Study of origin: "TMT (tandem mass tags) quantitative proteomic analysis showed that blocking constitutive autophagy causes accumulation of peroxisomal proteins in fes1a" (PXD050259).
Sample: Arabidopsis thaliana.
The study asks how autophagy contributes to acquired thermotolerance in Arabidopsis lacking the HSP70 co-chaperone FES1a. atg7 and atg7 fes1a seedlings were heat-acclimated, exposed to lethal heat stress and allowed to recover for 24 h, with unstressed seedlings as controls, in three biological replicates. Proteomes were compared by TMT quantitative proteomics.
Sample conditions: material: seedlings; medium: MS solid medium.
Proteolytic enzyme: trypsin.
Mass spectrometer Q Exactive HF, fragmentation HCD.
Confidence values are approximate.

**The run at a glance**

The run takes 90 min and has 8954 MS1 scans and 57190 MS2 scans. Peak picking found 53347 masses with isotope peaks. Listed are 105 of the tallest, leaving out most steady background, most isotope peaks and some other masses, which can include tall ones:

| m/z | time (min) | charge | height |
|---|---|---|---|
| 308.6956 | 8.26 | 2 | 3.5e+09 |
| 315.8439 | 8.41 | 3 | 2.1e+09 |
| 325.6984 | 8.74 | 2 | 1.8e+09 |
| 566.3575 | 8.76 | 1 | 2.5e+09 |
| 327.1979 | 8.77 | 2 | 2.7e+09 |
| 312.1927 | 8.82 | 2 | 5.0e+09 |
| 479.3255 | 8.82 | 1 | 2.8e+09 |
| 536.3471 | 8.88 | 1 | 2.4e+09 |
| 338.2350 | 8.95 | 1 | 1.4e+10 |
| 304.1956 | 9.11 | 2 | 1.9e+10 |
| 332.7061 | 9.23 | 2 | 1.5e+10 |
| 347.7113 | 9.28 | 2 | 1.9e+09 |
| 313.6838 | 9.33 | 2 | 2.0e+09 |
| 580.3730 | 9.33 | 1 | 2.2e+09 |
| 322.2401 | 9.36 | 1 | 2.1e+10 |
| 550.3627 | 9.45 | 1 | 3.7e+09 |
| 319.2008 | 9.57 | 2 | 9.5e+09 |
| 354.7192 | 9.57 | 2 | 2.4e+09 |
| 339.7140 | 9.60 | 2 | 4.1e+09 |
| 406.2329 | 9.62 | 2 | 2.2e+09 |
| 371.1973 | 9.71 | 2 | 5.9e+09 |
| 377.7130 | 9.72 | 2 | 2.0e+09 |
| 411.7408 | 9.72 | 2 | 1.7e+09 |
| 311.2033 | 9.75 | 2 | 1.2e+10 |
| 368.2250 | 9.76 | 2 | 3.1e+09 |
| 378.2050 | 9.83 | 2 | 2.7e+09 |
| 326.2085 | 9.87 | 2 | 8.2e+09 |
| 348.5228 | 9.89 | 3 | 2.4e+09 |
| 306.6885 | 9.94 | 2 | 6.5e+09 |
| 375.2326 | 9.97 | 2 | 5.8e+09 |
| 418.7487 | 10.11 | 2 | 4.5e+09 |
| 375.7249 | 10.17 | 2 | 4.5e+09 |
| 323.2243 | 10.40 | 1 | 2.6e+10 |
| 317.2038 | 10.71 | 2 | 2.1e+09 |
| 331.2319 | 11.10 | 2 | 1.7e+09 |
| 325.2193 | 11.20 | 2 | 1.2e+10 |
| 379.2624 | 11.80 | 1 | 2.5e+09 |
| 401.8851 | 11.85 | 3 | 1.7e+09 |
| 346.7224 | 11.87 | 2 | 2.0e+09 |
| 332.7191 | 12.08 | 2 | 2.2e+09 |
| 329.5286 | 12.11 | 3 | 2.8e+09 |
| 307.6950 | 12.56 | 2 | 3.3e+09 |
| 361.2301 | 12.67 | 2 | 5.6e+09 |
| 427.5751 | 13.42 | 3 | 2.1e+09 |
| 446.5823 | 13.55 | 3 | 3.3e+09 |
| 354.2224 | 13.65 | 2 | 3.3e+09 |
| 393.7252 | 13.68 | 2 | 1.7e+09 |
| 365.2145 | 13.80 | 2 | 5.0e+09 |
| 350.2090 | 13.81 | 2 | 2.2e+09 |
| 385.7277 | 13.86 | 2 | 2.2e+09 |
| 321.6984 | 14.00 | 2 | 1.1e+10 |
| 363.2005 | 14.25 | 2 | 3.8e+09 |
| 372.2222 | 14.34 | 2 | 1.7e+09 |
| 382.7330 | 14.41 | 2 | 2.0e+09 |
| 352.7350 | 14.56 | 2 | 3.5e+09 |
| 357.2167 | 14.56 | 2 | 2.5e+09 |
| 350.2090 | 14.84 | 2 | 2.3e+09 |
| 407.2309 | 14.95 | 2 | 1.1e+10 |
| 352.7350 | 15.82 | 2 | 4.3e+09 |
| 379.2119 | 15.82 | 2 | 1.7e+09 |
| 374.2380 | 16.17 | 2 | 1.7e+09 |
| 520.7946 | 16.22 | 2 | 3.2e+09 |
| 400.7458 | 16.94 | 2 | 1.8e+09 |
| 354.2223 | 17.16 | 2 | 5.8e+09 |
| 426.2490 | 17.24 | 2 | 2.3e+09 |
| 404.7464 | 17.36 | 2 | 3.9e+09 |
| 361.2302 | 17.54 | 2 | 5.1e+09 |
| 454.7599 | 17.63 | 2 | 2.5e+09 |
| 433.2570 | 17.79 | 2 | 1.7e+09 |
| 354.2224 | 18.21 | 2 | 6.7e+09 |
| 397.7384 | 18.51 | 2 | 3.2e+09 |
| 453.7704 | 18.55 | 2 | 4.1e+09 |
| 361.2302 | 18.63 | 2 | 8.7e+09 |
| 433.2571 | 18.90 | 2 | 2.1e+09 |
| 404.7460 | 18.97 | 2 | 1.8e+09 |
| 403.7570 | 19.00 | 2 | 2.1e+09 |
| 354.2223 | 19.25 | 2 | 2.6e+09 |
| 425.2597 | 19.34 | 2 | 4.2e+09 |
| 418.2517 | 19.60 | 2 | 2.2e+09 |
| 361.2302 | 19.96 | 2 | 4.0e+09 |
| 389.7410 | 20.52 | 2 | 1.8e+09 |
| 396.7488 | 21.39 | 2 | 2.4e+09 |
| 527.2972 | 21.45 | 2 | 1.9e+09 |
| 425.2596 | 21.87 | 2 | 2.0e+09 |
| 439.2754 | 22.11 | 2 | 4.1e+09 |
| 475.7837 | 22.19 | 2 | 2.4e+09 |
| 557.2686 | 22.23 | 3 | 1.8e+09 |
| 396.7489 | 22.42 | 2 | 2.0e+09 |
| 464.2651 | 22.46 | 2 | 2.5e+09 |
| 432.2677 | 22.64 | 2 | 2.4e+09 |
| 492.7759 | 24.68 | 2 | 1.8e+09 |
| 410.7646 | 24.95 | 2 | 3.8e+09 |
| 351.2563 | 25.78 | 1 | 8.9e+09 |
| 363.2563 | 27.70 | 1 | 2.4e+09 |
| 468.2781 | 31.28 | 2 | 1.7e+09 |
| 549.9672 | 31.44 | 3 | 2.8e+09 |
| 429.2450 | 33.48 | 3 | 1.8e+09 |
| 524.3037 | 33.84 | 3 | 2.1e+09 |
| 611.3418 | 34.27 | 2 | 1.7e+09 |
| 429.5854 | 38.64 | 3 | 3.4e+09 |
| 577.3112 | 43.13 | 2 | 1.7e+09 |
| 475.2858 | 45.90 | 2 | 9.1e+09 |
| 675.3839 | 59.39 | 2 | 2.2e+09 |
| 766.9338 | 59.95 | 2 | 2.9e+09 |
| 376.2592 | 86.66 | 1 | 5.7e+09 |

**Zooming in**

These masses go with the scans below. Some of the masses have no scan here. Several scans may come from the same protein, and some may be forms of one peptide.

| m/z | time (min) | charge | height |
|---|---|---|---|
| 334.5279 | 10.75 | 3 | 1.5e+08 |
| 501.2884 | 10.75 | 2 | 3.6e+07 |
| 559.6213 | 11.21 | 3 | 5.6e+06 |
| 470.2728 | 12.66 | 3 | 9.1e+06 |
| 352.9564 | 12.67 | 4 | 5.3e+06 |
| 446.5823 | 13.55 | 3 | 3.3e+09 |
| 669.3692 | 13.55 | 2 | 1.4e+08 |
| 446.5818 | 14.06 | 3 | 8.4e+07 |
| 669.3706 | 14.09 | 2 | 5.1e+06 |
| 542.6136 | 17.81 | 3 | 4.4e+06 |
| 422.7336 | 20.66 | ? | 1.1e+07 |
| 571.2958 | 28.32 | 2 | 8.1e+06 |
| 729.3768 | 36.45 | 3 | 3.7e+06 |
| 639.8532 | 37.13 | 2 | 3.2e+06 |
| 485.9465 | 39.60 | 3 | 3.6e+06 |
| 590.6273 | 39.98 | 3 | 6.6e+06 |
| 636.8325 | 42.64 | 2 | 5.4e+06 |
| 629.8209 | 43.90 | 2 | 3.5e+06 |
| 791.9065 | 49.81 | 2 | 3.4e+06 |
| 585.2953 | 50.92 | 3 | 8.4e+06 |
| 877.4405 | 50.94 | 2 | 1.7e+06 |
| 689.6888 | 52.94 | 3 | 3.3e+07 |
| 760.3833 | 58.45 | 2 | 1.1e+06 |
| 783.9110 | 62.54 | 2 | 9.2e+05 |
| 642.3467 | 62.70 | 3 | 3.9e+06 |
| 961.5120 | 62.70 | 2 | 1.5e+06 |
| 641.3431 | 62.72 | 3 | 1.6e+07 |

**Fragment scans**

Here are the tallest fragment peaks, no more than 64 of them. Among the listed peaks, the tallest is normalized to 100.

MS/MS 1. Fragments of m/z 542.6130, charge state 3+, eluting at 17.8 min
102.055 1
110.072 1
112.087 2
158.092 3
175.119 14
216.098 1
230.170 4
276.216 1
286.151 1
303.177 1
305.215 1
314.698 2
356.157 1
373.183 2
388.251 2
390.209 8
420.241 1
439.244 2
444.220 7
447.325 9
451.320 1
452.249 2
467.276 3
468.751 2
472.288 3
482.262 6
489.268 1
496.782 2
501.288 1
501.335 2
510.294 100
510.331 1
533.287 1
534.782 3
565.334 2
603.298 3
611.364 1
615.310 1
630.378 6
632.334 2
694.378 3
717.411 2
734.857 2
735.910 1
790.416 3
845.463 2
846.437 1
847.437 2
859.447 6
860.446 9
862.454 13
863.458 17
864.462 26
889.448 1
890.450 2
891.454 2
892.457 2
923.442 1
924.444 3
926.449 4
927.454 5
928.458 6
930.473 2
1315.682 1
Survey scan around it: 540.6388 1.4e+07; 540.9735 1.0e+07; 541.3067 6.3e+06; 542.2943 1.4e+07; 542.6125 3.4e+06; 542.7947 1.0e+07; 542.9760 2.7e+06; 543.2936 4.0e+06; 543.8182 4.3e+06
Sequence: (tmtpro)-DSSNSSDRPSLR isolated at M+1
Confidence: 75%
From: J domain-containing protein (At3g57340, A0A384L618), if the peptide is right
Peaks accounted for:
- imm R-NH3, 112.087
- y1-NH3, 158.092
- y1, 175.119
- intact tag, 305.215
- y5^2, 314.698
- b1, 420.241
- y4, 472.288
- b2-H2O, 489.268
- y11^2, 603.298
- y5-NH3, 611.364

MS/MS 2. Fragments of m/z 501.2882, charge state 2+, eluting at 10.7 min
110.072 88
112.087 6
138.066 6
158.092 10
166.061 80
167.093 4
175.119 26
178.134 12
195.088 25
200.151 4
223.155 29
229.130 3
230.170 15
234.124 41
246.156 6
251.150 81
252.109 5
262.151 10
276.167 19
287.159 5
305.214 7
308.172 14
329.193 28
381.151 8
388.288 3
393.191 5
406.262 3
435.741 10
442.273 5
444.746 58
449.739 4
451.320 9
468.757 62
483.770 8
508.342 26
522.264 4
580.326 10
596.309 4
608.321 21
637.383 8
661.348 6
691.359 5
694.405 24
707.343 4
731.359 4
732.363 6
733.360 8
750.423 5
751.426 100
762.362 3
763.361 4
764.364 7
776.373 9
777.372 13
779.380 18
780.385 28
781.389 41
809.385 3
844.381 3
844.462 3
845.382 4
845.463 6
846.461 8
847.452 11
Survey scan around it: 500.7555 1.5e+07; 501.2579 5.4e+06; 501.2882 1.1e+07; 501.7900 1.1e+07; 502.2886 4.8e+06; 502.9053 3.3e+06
Sequence: IHGGEGK(tmtpro)
Confidence: 99%
From: Dehydrin HIRD11 (HIRD11, Q9SLJ2)
Peaks accounted for:
- imm H, 110.072
- HG-CO internal, 167.093
- HG internal, 195.088
- a2, 223.155
- b2, 251.150
- HGG internal, 252.109
- intact tag, 305.214
- b3, 308.172
- HGGE internal, 381.151
- y6-H2O^2, 435.741
- y6^2, 444.746
- y1, 451.320
- y2, 508.342
- y3, 637.383
- y4, 694.405
- y5, 751.426

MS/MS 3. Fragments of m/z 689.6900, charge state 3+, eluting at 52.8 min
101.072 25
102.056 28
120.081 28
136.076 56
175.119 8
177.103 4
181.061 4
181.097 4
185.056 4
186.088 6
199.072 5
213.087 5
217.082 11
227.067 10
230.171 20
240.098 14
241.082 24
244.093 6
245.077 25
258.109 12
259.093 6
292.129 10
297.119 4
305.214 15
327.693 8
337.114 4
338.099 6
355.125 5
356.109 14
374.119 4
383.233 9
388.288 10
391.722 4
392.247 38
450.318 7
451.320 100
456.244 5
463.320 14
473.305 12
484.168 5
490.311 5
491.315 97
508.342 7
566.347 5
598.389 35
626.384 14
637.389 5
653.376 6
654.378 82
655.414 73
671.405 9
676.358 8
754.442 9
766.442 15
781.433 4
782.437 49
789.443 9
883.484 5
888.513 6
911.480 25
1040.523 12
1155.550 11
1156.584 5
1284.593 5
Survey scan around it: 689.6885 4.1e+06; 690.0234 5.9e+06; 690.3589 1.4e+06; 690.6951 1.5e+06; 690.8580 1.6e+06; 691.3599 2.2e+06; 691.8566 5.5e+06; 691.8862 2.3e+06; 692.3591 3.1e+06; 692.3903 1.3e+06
Sequence: (tmtpro)-SVYQEEDEQGFK(tmtpro)
Confidence: 99%
From: 3-ketoacyl-CoA synthase 10 (FDH, Q570B4)
Peaks accounted for:
- imm Q, 101.072
- imm E, 102.056
- imm F, 120.081
- imm Y, 136.076
- QG internal, 186.088
- ED-CO internal, 217.082
- ED-H2O internal, 227.067
- QE-H2O internal, 240.098
- EE-H2O internal, 241.082
- ED internal, 245.077
- QE internal, 258.109
- EE internal, 259.093
- YQ internal, 292.129
- intact tag, 305.214
- EED-H2O internal, 356.109
- EED internal, 374.119
- b1, 392.247
- y1, 451.320
- a2, 463.320
- b2-H2O, 473.305
- b2, 491.315
- y2, 598.389
- a3, 626.384
- b3, 654.378
- y3, 655.414
- a4, 754.442
- y4-NH3, 766.442
- b4, 782.437
- a5, 883.484
- b5, 911.480
- b6, 1040.523
- b7, 1155.550
- y7, 1156.584
- b8, 1284.593

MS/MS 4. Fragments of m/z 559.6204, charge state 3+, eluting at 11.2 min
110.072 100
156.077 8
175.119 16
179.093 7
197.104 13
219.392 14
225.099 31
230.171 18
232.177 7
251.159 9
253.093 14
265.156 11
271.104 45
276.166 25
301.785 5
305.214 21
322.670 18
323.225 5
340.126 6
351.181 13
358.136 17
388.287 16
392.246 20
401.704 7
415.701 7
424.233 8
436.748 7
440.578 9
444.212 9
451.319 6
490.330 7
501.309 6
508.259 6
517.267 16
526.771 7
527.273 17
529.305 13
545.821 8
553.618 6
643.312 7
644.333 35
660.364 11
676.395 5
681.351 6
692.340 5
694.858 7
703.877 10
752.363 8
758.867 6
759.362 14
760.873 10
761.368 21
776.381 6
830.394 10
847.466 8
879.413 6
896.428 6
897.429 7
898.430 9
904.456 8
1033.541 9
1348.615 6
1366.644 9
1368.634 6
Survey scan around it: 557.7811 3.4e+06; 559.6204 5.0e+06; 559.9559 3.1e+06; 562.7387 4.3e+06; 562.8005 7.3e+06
Sequence: (tmtpro)-SHDGEGK(tmtpro)SHD
Confidence: 99%
From: Dehydrin HIRD11 (HIRD11, Q9SLJ2)
Peaks accounted for:
- imm H, 110.072
- SH-CO internal, 197.104
- SH internal, 225.099
- y2-H2O, 253.093
- b2^2, 265.156
- y2, 271.104
- intact tag, 305.214
- b3^2, 322.670
- y3-H2O, 340.126
- b4^2, 351.181
- y3, 358.136
- b1, 392.246
- b5^2, 415.701
- y5^2, 424.233
- b6^2, 444.212
- GK(tmtpro) internal, 490.330
- a2, 501.309
- y7-H2O^2, 508.259
- y7^2, 517.267
- b2, 529.305
- parent-H2O^3, 553.618
- y9^2, 643.312
- b3, 644.333
- b7^2, 660.364
- GEGK(tmtpro) internal, 676.395
- b8^2, 703.877
- b5, 830.394
- y5, 847.466

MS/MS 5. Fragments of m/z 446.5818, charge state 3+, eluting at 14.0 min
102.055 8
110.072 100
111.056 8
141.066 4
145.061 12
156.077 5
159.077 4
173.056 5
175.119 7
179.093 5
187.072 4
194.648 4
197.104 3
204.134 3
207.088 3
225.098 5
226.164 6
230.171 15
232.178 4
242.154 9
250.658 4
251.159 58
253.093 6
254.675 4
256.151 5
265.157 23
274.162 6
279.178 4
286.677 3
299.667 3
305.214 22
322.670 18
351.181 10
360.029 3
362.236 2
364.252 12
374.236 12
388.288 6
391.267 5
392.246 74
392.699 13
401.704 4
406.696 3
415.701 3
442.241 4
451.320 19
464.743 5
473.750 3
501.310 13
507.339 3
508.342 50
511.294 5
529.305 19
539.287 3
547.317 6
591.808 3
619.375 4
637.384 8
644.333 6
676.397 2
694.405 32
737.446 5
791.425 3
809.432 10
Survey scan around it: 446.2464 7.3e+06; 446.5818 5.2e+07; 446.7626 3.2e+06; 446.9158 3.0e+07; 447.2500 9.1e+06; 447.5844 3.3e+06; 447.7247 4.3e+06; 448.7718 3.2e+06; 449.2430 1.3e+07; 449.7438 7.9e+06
Compared with scan 4, the neutral mass is about 339.12 Da lighter. Shared peaks include that scan's b1, b2, b2^2, b3, b3^2, b4^2 and b5^2. Moved by the same mass, divided by the ion's charge: scan 4's y5 to 508.342 (y2 here), y5^2 to 254.675 (y2^2 here), y9^2 to 473.750 (y6^2 here).
Sequence: (tmtpro)-SHDGEGK(tmtpro)
Confidence: 99%
From: Dehydrin HIRD11 (HIRD11, Q9SLJ2)
Peaks accounted for:
- imm E, 102.055
- imm H, 110.072
- DG-CO internal, 145.061
- GE-CO internal, 159.077
- DG internal, 173.056
- GE internal, 187.072
- HD-CO internal, 225.098
- y1^2, 226.164
- HD internal, 253.093
- y2^2, 254.675
- b2-H2O^2, 256.151
- b2^2, 265.157
- intact tag, 305.214
- b3^2, 322.670
- b4^2, 351.181
- a1, 364.252
- b1, 392.246
- b5-H2O^2, 406.696
- b5^2, 415.701
- y1, 451.320
- y6-H2O^2, 464.743
- y6^2, 473.750
- a2, 501.310
- y2, 508.342
- b2-H2O, 511.294
- b2, 529.305
- y3-H2O, 619.375
- y3, 637.384
- b3, 644.333
- y4-H2O, 676.397
- y4, 694.405
- y5-H2O, 791.425
- y5, 809.432

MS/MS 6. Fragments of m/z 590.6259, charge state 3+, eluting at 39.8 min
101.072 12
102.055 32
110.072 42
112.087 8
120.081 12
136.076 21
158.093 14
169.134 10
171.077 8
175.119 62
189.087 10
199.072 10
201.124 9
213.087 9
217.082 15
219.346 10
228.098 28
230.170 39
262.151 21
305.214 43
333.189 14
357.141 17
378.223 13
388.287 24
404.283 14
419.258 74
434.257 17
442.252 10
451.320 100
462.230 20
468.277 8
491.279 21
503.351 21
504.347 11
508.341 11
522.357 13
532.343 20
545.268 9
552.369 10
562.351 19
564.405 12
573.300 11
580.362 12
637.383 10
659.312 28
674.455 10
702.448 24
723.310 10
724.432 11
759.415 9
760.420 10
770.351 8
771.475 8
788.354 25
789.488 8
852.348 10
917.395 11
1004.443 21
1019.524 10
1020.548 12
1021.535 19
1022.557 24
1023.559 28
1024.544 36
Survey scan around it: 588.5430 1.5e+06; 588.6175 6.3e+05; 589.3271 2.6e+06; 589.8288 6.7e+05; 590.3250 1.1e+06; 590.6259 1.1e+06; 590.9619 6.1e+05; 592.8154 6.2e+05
Sequence: (tmtpro)-NLGLSEENM(ox)EASR
Confidence: 99%
From: 3-ketoacyl-CoA synthase 10 (FDH, Q570B4)
Peaks accounted for:
- imm E, 102.055
- imm R-NH3, 112.087
- y1-NH3, 158.093
- y1, 175.119
- y2, 262.151
- intact tag, 305.214
- y3, 333.189
- b1, 419.258
- y4, 462.230
- a2, 504.347
- b2, 532.343
- y5-CH4SO, 545.268
- y6-CH4SO, 659.312
- a4, 674.455
- b4, 702.448
- y6, 723.310
- b5-H2O, 771.475
- y7-CH4SO, 788.354
- y7, 852.348
- y8-CH4SO, 917.395

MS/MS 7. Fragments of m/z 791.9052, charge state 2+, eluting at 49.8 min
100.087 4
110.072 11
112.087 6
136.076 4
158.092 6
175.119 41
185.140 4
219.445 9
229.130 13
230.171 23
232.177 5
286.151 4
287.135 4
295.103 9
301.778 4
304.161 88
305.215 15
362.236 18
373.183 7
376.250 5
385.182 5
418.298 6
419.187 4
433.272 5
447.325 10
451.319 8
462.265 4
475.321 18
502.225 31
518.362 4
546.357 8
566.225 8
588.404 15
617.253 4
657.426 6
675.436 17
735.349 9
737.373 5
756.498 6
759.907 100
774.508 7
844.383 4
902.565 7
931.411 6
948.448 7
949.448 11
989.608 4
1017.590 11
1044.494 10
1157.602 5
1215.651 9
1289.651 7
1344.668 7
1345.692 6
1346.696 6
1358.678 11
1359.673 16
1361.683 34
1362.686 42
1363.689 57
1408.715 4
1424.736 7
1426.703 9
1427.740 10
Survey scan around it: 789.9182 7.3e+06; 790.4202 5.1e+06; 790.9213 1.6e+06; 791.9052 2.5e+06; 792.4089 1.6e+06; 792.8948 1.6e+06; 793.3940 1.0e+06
Sequence: (tmtpro)-GILSVQDM(ox)DER
Confidence: 99%
From: At1g15730/F7H2_7 (At1g15730, Q9LMR1)
Peaks accounted for:
- imm R-NH3, 112.087
- y1-NH3, 158.092
- y1, 175.119
- y2-H2O, 286.151
- y2-NH3, 287.135
- y2, 304.161
- intact tag, 305.215
- b1, 362.236
- y3, 419.187
- a2, 447.325
- b2, 475.321
- y4-CH4SO, 502.225
- y4, 566.225
- b3, 588.404
- y5-CH4SO, 617.253
- b4-H2O, 657.426
- b4, 675.436
- b5-H2O, 756.498
- parent-CH4SO^2, 759.907
- b5, 774.508
- y7-CH4SO, 844.383
- b6, 902.565
- y8-CH4SO, 931.411
- b7, 1017.590
- y9-CH4SO, 1044.494
- b9-CH4SO, 1215.651

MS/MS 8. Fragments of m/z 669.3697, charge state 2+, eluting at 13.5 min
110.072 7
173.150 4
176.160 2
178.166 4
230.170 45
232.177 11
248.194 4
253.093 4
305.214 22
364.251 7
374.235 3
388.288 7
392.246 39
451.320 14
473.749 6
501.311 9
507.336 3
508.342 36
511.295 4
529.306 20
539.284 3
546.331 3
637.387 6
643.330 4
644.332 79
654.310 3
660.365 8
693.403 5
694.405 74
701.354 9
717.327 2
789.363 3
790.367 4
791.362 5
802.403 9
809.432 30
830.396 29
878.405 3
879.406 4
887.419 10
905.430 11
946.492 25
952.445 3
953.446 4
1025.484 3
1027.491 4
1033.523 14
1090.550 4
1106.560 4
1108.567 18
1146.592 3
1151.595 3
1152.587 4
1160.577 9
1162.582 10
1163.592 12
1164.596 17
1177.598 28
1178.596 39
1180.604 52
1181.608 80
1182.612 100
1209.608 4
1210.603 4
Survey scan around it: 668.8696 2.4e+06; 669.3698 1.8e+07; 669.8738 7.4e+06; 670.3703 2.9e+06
Same neutral mass as scan 5, at another charge and at about the same time. The peaks in common include that scan's b2, b3, y1, y2, y3, y4, y5 and y6^2.
Sequence: (tmtpro)-SHDGEGK(tmtpro)
Confidence: 99%
From: Dehydrin HIRD11 (HIRD11, Q9SLJ2)
Peaks accounted for:
- imm H, 110.072
- HD internal, 253.093
- intact tag, 305.214
- a1, 364.251
- b1, 392.246
- y1, 451.320
- y6^2, 473.749
- a2, 501.311
- y2, 508.342
- b2-H2O, 511.295
- b2, 529.306
- y3, 637.387
- b3, 644.332
- parent-H2O^2, 660.365
- y4, 694.405
- b4, 701.354
- a5, 802.403
- y5, 809.432
- b5, 830.396
- b6, 887.419
- y6, 946.492

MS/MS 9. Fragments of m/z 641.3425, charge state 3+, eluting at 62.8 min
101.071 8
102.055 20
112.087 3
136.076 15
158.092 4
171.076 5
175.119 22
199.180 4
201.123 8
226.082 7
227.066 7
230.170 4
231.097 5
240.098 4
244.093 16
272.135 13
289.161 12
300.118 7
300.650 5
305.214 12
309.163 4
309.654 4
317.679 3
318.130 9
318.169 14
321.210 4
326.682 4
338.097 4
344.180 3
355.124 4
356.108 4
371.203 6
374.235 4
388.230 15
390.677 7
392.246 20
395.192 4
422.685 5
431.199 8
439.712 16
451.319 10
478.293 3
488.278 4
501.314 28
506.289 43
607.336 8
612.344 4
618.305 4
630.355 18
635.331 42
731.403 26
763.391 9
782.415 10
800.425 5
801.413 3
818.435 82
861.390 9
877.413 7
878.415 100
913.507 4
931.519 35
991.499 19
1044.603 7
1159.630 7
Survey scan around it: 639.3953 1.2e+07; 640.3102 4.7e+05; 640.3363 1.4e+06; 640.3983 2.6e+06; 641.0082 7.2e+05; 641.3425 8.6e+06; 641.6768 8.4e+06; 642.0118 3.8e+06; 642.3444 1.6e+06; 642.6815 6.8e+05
Sequence: (tmtpro)-SNEQDLLSTEIVNR
Confidence: 99%
From: 3-ketoacyl-CoA synthase 10 (FDH, Q570B4)
Peaks accounted for:
- imm Q, 101.071
- imm E, 102.055
- imm R-NH3, 112.087
- y1-NH3, 158.092
- y1, 175.119
- LS internal, 201.123
- NE-H2O internal, 226.082
- TE internal, 231.097
- NE internal, 244.093
- y2-NH3, 272.135
- y2, 289.161
- STE-H2O internal, 300.118
- intact tag, 305.214
- STE internal, 318.130
- TEI internal, 344.180
- y3-NH3, 371.203
- y3, 388.230
- b1, 392.246
- a2, 478.293
- b2-H2O, 488.278
- y4, 501.314
- b2, 506.289
- a3, 607.336
- y5-H2O, 612.344
- b3-NH3, 618.305
- y5, 630.355
- b3, 635.331
- y6, 731.403
- b4, 763.391
- y7-H2O, 800.425
- y7-NH3, 801.413
- y7, 818.435
- b5-NH3, 861.390
- b5, 878.415
- y8-H2O, 913.507
- y8, 931.519
- b6, 991.499
- y9, 1044.603
- y10, 1159.630

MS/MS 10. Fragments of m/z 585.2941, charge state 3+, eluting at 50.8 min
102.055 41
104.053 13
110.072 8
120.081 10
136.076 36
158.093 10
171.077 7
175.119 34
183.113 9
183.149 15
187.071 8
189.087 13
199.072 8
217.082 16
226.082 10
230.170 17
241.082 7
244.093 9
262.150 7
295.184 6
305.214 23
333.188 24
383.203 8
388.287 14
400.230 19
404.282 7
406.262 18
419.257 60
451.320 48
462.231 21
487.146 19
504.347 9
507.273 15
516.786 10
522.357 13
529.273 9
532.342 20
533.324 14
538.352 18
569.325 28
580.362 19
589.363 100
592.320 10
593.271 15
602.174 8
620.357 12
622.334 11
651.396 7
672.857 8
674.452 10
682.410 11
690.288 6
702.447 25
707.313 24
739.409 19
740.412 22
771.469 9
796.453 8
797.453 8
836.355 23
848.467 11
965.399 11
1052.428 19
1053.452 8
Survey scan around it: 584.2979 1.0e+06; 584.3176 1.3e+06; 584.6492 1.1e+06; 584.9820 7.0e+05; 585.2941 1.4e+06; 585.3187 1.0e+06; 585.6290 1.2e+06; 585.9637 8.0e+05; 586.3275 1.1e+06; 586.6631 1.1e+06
Against scan 6, this peptide measures about 16.00 Da lighter. Shared peaks include that scan's b1, b2, b4, y1, y2, y3 and y4. Shifted by that mass: scan 6's y6 to 707.313, y7 to 836.355.
Sequence: (tmtpro)-NLGLSEENMEASR
Confidence: 99%
From: 3-ketoacyl-CoA synthase 10 (FDH, Q570B4)
Peaks accounted for:
- imm E, 102.055
- imm M, 104.053
- y1-NH3, 158.093
- y1, 175.119
- y2, 262.150
- intact tag, 305.214
- y3, 333.188
- b1, 419.257
- y4, 462.231
- a2, 504.347
- b2, 532.342
- b3, 589.363
- y5, 593.271
- a4, 674.452
- y6-NH3, 690.288
- b4, 702.447
- y6, 707.313
- b5-H2O, 771.469
- y7, 836.355
- y8, 965.399
- y9, 1052.428
Likely interfering peptide: (tmtpro)-TYINESPIEPQR, charge 3, m/z 584.32; its peaks: y3 400.230, y4 529.273, b2 569.325, b3 682.410, y6 739.409, b4 796.453

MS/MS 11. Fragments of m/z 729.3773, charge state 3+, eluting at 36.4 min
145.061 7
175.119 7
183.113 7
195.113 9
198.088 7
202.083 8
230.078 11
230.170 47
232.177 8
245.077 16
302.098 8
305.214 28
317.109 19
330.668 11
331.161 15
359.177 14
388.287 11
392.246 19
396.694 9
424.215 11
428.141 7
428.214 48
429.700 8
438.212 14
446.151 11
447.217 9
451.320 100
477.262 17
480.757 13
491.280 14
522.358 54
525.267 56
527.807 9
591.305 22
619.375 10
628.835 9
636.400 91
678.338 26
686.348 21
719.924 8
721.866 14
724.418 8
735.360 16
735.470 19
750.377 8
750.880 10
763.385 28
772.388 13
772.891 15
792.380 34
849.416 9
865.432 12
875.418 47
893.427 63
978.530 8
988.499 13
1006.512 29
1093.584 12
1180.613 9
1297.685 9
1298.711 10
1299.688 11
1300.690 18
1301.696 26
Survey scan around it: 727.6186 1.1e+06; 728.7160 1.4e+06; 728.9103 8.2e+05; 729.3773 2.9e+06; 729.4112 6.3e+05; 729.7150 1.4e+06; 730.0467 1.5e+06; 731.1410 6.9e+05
Sequence: (tmtpro)-GDNSGGTISGGDEVNAK(tmtpro)
Confidence: 99%
From: Cytochrome b561 and DOMON domain-containing protein At3g25290 (At3g25290, Q9LSE7)
Peaks accounted for:
- SG internal, 145.061
- NS internal, 202.083
- DN internal, 230.078
- DE internal, 245.077
- GDE internal, 302.098
- intact tag, 305.214
- DNS internal, 317.109
- y1, 451.320
- b2, 477.262
- y2, 522.358
- b3, 591.305
- y3-NH3, 619.375
- y3, 636.400
- b4, 678.338
- b5, 735.360
- y4, 735.470
- b6, 792.380
- a7, 865.432
- b7-H2O, 875.418
- b7, 893.427
- b8-H2O, 988.499
- b8, 1006.512
- y8, 1093.584
- y9, 1180.613

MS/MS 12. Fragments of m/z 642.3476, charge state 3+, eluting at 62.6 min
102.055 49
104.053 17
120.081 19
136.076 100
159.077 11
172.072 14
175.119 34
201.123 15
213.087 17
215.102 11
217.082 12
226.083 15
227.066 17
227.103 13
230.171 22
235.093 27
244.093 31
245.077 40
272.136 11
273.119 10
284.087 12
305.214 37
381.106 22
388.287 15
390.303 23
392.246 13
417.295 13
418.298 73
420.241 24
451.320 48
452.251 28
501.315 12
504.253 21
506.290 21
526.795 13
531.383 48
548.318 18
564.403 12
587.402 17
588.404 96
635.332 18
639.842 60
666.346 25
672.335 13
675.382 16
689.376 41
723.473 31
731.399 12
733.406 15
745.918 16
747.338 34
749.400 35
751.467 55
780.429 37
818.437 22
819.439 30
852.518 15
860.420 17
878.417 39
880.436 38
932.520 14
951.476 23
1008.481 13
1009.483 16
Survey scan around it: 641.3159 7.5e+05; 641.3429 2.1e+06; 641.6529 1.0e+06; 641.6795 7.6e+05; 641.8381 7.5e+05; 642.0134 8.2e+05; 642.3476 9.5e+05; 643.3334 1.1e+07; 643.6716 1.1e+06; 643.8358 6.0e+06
Sequence: (tmtpro)-SNEQDLLSTEIVNR isolated at M+3
Confidence: 90%
From: 3-ketoacyl-CoA synthase 10 (FDH, Q570B4)
Peaks accounted for:
- imm E, 102.055
- y1, 175.119
- y2-NH3, 272.136
- intact tag, 305.214
- b1, 392.246
- y4, 501.315
- b2, 506.290
- b3, 635.332
- y6, 731.399
- y7, 818.437
- y7 isotope, 819.439
- b5, 878.417

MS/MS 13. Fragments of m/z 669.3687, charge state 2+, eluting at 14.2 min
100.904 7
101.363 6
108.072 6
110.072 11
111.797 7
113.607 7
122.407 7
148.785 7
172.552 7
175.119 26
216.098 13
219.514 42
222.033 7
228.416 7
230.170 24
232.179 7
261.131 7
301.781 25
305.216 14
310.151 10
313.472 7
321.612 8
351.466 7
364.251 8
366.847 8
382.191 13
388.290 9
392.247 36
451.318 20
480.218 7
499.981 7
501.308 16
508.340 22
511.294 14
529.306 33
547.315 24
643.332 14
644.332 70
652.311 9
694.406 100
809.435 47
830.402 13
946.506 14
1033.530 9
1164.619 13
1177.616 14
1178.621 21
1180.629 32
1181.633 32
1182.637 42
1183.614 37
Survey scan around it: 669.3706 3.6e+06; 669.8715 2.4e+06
The same neutral mass as scan 5, at another charge and at about the same time. Recurring here: that scan's b1, b2, b3, y1, y2, y4 and y5.
Sequence: (tmtpro)-SHDGEGK(tmtpro)
Confidence: 95%
From: Dehydrin HIRD11 (HIRD11, Q9SLJ2)
Peaks accounted for:
- imm H, 110.072
- intact tag, 305.216
- a1, 364.251
- b1, 392.247
- y1, 451.318
- a2, 501.308
- y2, 508.340
- b2-H2O, 511.294
- b2, 529.306
- b3, 644.332
- y4, 694.406
- y5, 809.435
- b5, 830.402
- y6, 946.506

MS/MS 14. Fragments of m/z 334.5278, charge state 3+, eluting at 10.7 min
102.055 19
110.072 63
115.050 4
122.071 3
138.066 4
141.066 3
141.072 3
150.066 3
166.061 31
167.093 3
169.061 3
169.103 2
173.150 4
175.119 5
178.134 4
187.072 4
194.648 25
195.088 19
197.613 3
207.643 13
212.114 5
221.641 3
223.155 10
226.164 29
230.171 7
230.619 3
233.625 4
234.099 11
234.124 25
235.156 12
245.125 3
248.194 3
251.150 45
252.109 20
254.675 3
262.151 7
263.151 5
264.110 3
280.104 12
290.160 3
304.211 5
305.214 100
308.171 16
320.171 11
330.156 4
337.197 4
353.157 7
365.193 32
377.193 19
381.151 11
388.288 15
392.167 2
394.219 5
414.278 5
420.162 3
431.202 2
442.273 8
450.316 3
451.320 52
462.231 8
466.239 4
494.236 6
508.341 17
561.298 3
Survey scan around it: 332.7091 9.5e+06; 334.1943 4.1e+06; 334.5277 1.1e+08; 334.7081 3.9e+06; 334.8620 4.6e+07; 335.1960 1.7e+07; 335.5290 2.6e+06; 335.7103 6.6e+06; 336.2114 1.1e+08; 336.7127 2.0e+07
The same neutral mass as scan 2, at another charge and at about the same time. Recurring here: scan 2's b2, b3, y1 and y2.
Sequence: IHGGEGK(tmtpro)
Confidence: 90%
From: Dehydrin HIRD11 (HIRD11, Q9SLJ2)
Peaks accounted for:
- imm E, 102.055
- imm H, 110.072
- a2, 223.155
- y1^2, 226.164
- b2, 251.150
- HGG internal, 252.109
- y2^2, 254.675
- b3-H2O, 290.160
- intact tag, 305.214
- b3, 308.171
- a4, 337.197
- b4, 365.193
- HGGE internal, 381.151
- y1, 451.320
- a5, 466.239
- b5, 494.236
- y2, 508.341

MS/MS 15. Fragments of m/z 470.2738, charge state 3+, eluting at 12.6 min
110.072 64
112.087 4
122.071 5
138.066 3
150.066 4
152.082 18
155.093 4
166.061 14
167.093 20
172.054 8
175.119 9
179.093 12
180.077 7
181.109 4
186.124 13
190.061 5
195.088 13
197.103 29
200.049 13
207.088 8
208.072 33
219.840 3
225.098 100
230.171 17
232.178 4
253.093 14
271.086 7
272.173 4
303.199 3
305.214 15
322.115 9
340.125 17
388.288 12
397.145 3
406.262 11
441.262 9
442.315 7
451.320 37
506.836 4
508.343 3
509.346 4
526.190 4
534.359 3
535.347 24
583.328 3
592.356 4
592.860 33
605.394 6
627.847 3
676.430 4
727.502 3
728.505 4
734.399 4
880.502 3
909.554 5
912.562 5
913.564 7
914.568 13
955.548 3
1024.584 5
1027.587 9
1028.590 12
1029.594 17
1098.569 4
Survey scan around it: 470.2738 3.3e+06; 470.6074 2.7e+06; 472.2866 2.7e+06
Sequence: SHDGEK(tmtpro)K(tmtpro)
Confidence: 98%
From: Dehydrin HIRD11 (HIRD11, Q9SLJ2)
Peaks accounted for:
- imm H, 110.072
- a2, 197.103
- b2-H2O, 207.088
- b2, 225.098
- HD internal, 253.093
- intact tag, 305.214
- b3-H2O, 322.115
- b3, 340.125
- b4, 397.145
- y6^3, 441.262
- y2^2, 442.315
- y1, 451.320
- y3^2, 506.836
- b5, 526.190
- y4^2, 535.347
- y5^2, 592.860
- DGEK(tmtpro) internal, 734.399

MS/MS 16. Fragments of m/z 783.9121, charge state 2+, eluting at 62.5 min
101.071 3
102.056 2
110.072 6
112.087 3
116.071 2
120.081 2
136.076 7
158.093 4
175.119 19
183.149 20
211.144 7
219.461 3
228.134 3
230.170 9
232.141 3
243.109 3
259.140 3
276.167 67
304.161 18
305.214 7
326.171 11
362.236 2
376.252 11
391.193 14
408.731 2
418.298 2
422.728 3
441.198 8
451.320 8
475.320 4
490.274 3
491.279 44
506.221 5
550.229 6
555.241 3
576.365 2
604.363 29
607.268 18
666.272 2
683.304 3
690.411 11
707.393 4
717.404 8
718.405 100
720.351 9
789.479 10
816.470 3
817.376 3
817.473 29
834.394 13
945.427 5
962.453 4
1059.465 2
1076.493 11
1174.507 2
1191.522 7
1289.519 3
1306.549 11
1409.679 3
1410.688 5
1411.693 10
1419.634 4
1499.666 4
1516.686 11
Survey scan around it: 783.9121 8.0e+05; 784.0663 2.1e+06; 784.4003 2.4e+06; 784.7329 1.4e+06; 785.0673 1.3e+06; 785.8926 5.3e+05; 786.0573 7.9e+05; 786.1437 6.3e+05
Against scan 7, this peptide measures about 15.99 Da lighter. Recurring here: that scan's b1, b2, y1 and y2. Shifted by that mass: scan 7's y4 to 550.229.
Sequence: (tmtpro)-GILSVQDMDER
Confidence: 75%
From: At1g15730/F7H2_7 (At1g15730, Q9LMR1), if the peptide is right
Peaks accounted for:
- imm Q, 101.071
- imm E, 102.056
- imm R-NH3, 112.087
- y1-NH3, 158.093
- y1, 175.119
- y2, 304.161
- intact tag, 305.214
- b1, 362.236
- b2, 475.320
- y4, 550.229

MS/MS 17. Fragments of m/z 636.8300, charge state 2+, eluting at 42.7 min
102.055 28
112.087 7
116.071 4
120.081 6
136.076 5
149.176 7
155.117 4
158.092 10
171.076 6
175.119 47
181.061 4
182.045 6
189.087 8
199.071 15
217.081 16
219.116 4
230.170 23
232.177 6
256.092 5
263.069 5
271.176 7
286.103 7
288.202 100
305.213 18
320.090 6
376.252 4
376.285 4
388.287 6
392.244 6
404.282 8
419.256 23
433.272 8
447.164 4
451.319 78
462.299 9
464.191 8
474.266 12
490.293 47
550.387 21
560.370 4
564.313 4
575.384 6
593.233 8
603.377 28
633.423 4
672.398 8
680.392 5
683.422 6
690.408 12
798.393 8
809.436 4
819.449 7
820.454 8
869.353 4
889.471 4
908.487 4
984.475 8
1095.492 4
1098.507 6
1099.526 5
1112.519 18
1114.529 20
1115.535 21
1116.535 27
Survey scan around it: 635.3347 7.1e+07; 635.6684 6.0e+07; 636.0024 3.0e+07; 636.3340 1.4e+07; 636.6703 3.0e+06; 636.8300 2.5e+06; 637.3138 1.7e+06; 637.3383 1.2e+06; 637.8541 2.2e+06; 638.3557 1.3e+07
Sequence: not identified

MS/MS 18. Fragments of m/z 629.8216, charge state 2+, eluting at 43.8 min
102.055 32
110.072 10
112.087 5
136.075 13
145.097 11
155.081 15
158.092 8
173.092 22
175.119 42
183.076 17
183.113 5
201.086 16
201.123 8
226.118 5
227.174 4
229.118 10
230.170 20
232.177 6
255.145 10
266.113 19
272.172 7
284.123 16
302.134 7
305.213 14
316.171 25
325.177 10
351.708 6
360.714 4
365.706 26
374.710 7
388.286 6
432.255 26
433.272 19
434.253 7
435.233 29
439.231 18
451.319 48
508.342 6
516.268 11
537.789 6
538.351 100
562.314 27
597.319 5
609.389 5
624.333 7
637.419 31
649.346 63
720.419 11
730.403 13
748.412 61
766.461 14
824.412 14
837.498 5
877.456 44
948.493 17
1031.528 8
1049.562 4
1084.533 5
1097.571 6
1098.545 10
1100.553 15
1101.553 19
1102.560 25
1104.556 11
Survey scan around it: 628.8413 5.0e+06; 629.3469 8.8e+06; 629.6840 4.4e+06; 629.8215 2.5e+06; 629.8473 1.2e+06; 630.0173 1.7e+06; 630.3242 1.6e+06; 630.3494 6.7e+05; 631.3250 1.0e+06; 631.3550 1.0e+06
Sequence: (tmtpro)-FEQDYPR
Confidence: 40%
From: J domain-containing protein (At3g57340, A0A384L618), if the peptide is right
Peaks accounted for:
- imm E, 102.055
- imm R-NH3, 112.087
- imm Y, 136.075
- y1-NH3, 158.092
- y1, 175.119
- y2-NH3, 255.145
- y2, 272.172
- intact tag, 305.213
- y3, 435.233
- b4, 824.412
- b6, 1084.533
Likely interfering peptide: (tmtpro)-QESVEATAEVSK(tmtpro), charge 3, m/z 629.35; its peaks: y1 451.319, y2 538.351, b2 562.314, y3 637.419, b3 649.346, b4 748.412, y4 766.461, y5 837.498, b5 877.456, b6 948.493

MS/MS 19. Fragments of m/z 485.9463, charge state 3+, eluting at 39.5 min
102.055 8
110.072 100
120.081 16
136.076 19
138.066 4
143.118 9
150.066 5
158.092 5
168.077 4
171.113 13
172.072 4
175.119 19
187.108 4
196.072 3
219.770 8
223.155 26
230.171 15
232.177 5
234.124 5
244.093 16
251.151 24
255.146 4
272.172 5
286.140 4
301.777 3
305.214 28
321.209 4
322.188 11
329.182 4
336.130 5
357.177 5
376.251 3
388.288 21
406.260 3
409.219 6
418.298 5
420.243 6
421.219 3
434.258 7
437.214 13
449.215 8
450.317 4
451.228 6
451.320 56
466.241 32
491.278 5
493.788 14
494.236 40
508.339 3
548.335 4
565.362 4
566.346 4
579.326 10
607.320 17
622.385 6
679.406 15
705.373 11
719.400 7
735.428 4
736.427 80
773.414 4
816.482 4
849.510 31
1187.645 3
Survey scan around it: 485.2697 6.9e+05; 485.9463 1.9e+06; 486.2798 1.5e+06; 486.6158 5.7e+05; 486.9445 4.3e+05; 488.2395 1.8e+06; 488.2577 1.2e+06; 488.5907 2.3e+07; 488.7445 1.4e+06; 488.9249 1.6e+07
Sequence: IGDALHIGGGNK(tmtpro)
Confidence: 99%
From: Dehydrin HIRD11 (HIRD11, Q9SLJ2)
Peaks accounted for:
- imm H, 110.072
- a2, 143.118
- b2, 171.113
- GN internal, 172.072
- LH-CO internal, 223.155
- GDA internal, 244.093
- LH internal, 251.151
- b3, 286.140
- intact tag, 305.214
- ALH internal, 322.188
- a4, 329.182
- b4, 357.177
- DALH internal, 437.214
- y1, 451.320
- y7^2, 493.788
- y2-NH3, 548.335
- y2, 565.362
- a6, 579.326
- b6, 607.320
- y3, 622.385
- y4, 679.406
- y5-NH3, 719.400
- y5, 736.427
- y6, 849.510

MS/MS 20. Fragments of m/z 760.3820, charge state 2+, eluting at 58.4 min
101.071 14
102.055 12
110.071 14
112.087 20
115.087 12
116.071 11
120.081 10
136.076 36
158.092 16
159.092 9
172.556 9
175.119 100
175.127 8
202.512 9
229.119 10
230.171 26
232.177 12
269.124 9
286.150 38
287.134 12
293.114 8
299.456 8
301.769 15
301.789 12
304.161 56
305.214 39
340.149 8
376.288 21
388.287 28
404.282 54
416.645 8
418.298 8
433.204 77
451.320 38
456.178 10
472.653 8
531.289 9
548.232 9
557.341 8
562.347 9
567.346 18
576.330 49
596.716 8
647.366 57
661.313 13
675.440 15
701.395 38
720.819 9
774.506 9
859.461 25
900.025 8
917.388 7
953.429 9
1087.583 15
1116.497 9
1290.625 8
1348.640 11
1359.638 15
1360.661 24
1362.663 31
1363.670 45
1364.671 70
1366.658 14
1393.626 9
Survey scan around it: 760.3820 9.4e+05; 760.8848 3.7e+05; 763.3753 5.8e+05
Sequence: (tmtpro)-VYYELDEER
Confidence: 99%
From: 2-oxoglutarate dehydrogenase, mitochondrial (Q9ZRQ2)
Peaks accounted for:
- imm E, 102.055
- imm R-NH3, 112.087
- imm Y, 136.076
- y1-NH3, 158.092
- y1, 175.119
- y2-H2O, 286.150
- y2-NH3, 287.134
- y2, 304.161
- intact tag, 305.214
- a1, 376.288
- b1, 404.282
- y3, 433.204
- YYE internal, 456.178
- y4, 548.232
- b2, 567.346
- y5, 661.313
- b4, 859.461
- y7, 953.429
- y8, 1116.497

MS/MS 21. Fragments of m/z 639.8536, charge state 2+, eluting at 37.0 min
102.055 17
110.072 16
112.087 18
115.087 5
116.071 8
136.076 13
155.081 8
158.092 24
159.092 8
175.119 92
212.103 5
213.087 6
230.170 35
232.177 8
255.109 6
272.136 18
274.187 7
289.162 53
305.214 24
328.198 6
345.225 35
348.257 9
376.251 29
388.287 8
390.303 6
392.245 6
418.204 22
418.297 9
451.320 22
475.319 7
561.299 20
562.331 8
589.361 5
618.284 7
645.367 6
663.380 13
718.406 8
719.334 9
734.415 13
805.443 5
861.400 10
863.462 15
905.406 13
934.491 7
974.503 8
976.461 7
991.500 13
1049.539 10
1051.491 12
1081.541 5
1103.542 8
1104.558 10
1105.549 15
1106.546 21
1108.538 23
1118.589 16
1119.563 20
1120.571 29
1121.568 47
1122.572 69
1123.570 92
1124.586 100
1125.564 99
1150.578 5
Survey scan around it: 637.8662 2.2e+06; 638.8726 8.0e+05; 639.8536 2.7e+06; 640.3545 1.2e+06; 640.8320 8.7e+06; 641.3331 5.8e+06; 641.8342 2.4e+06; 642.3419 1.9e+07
Sequence: (tmtpro)-LGNESEGIR
Confidence: 99%
From: Cytochrome b561 and DOMON domain-containing protein At3g25290 (At3g25290, Q9LSE7)
Peaks accounted for:
- imm E, 102.055
- imm R-NH3, 112.087
- y1-NH3, 158.092
- y1, 175.119
- intact tag, 305.214
- y3-NH3, 328.198
- y3, 345.225
- a1, 390.303
- b1, 418.297
- b2, 475.319
- y5, 561.299
- b3, 589.361
- b4, 718.406
- b5, 805.443
- y8, 861.400
- b6, 934.491
- b7, 991.500
Likely interfering peptide: (tmtpro)-AWTAEENR, charge 2, m/z 640.83; its peaks: y2 289.162, y3 418.204, b2 562.331, y5 618.284, b3 663.380, y6 719.334, b4 734.415, b5 863.462, y7 905.406, b7 1106.546

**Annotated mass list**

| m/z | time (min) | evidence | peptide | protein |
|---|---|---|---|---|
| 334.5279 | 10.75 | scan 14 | IHGGEGK(tmtpro) | HIRD11 |
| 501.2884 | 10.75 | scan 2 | IHGGEGK(tmtpro) | HIRD11 |
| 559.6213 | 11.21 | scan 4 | (tmtpro)-SHDGEGK(tmtpro)SHD | HIRD11 |
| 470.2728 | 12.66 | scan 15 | SHDGEK(tmtpro)K(tmtpro) | HIRD11 |
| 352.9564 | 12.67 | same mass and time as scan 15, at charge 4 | SHDGEK(tmtpro)K(tmtpro) | HIRD11 |
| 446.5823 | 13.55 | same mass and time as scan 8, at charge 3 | (tmtpro)-SHDGEGK(tmtpro) | HIRD11 |
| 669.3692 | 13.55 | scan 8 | (tmtpro)-SHDGEGK(tmtpro) | HIRD11 |
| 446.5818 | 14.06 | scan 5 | (tmtpro)-SHDGEGK(tmtpro) | HIRD11 |
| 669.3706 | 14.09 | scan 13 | (tmtpro)-SHDGEGK(tmtpro) | HIRD11 |
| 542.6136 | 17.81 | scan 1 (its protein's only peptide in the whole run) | (tmtpro)-DSSNSSDRPSLR isolated at M+1 (uncertain) | J domain-containing protein (A0A384L618), if the peptide is right (rests on one peptide) |
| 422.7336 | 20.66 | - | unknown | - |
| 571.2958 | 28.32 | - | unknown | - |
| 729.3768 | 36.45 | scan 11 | (tmtpro)-GDNSGGTISGGDEVNAK(tmtpro) | At3g25290 |
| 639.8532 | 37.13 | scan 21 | (tmtpro)-LGNESEGIR | At3g25290 |
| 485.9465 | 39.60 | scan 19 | IGDALHIGGGNK(tmtpro) | HIRD11 |
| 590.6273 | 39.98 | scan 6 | (tmtpro)-NLGLSEENM(ox)EASR | FDH |
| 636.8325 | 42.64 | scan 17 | unknown | - |
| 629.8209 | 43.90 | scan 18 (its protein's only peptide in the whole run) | (tmtpro)-FEQDYPR (only a guess) | J domain-containing protein (A0A384L618), if the peptide is right (rests on one peptide) |
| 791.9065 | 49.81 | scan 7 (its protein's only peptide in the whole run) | (tmtpro)-GILSVQDM(ox)DER | At1g15730/F7H2_7 (Q9LMR1) (rests on one peptide) |
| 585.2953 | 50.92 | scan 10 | (tmtpro)-NLGLSEENMEASR | FDH |
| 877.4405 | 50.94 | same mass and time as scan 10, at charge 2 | (tmtpro)-NLGLSEENMEASR | FDH |
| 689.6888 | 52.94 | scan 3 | (tmtpro)-SVYQEEDEQGFK(tmtpro) | FDH |
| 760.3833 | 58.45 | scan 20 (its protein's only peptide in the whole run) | (tmtpro)-VYYELDEER | 2-oxoglutarate dehydrogenase, mitochondrial (Q9ZRQ2) (rests on one peptide) |
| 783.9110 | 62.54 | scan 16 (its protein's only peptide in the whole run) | (tmtpro)-GILSVQDMDER (uncertain) | At1g15730/F7H2_7 (Q9LMR1), if the peptide is right (rests on one peptide) |
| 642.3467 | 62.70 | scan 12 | (tmtpro)-SNEQDLLSTEIVNR isolated at M+3 | FDH |
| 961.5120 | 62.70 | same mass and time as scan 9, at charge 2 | (tmtpro)-SNEQDLLSTEIVNR | FDH |
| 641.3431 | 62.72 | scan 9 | (tmtpro)-SNEQDLLSTEIVNR | FDH |

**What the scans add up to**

- Scans 2, 4, 5, 8, 13, 14, 15 and 19: 5 peptides of Dehydrin HIRD11 (HIRD11, Q9SLJ2). These scans cover residues 8-19 and 53-73 of its 98 residues.
- Scans 3, 6, 9, 10 and 12: 3 peptides of 3-ketoacyl-CoA synthase 10 (FDH, Q570B4). These scans cover residues 4-17, 346-357 and 463-475 of its 550 residues.
- Scans 11 and 21: 2 peptides of Cytochrome b561 and DOMON domain-containing protein At3g25290 (At3g25290, Q9LSE7). These scans cover residues 197-213 and 277-285 of its 393 residues.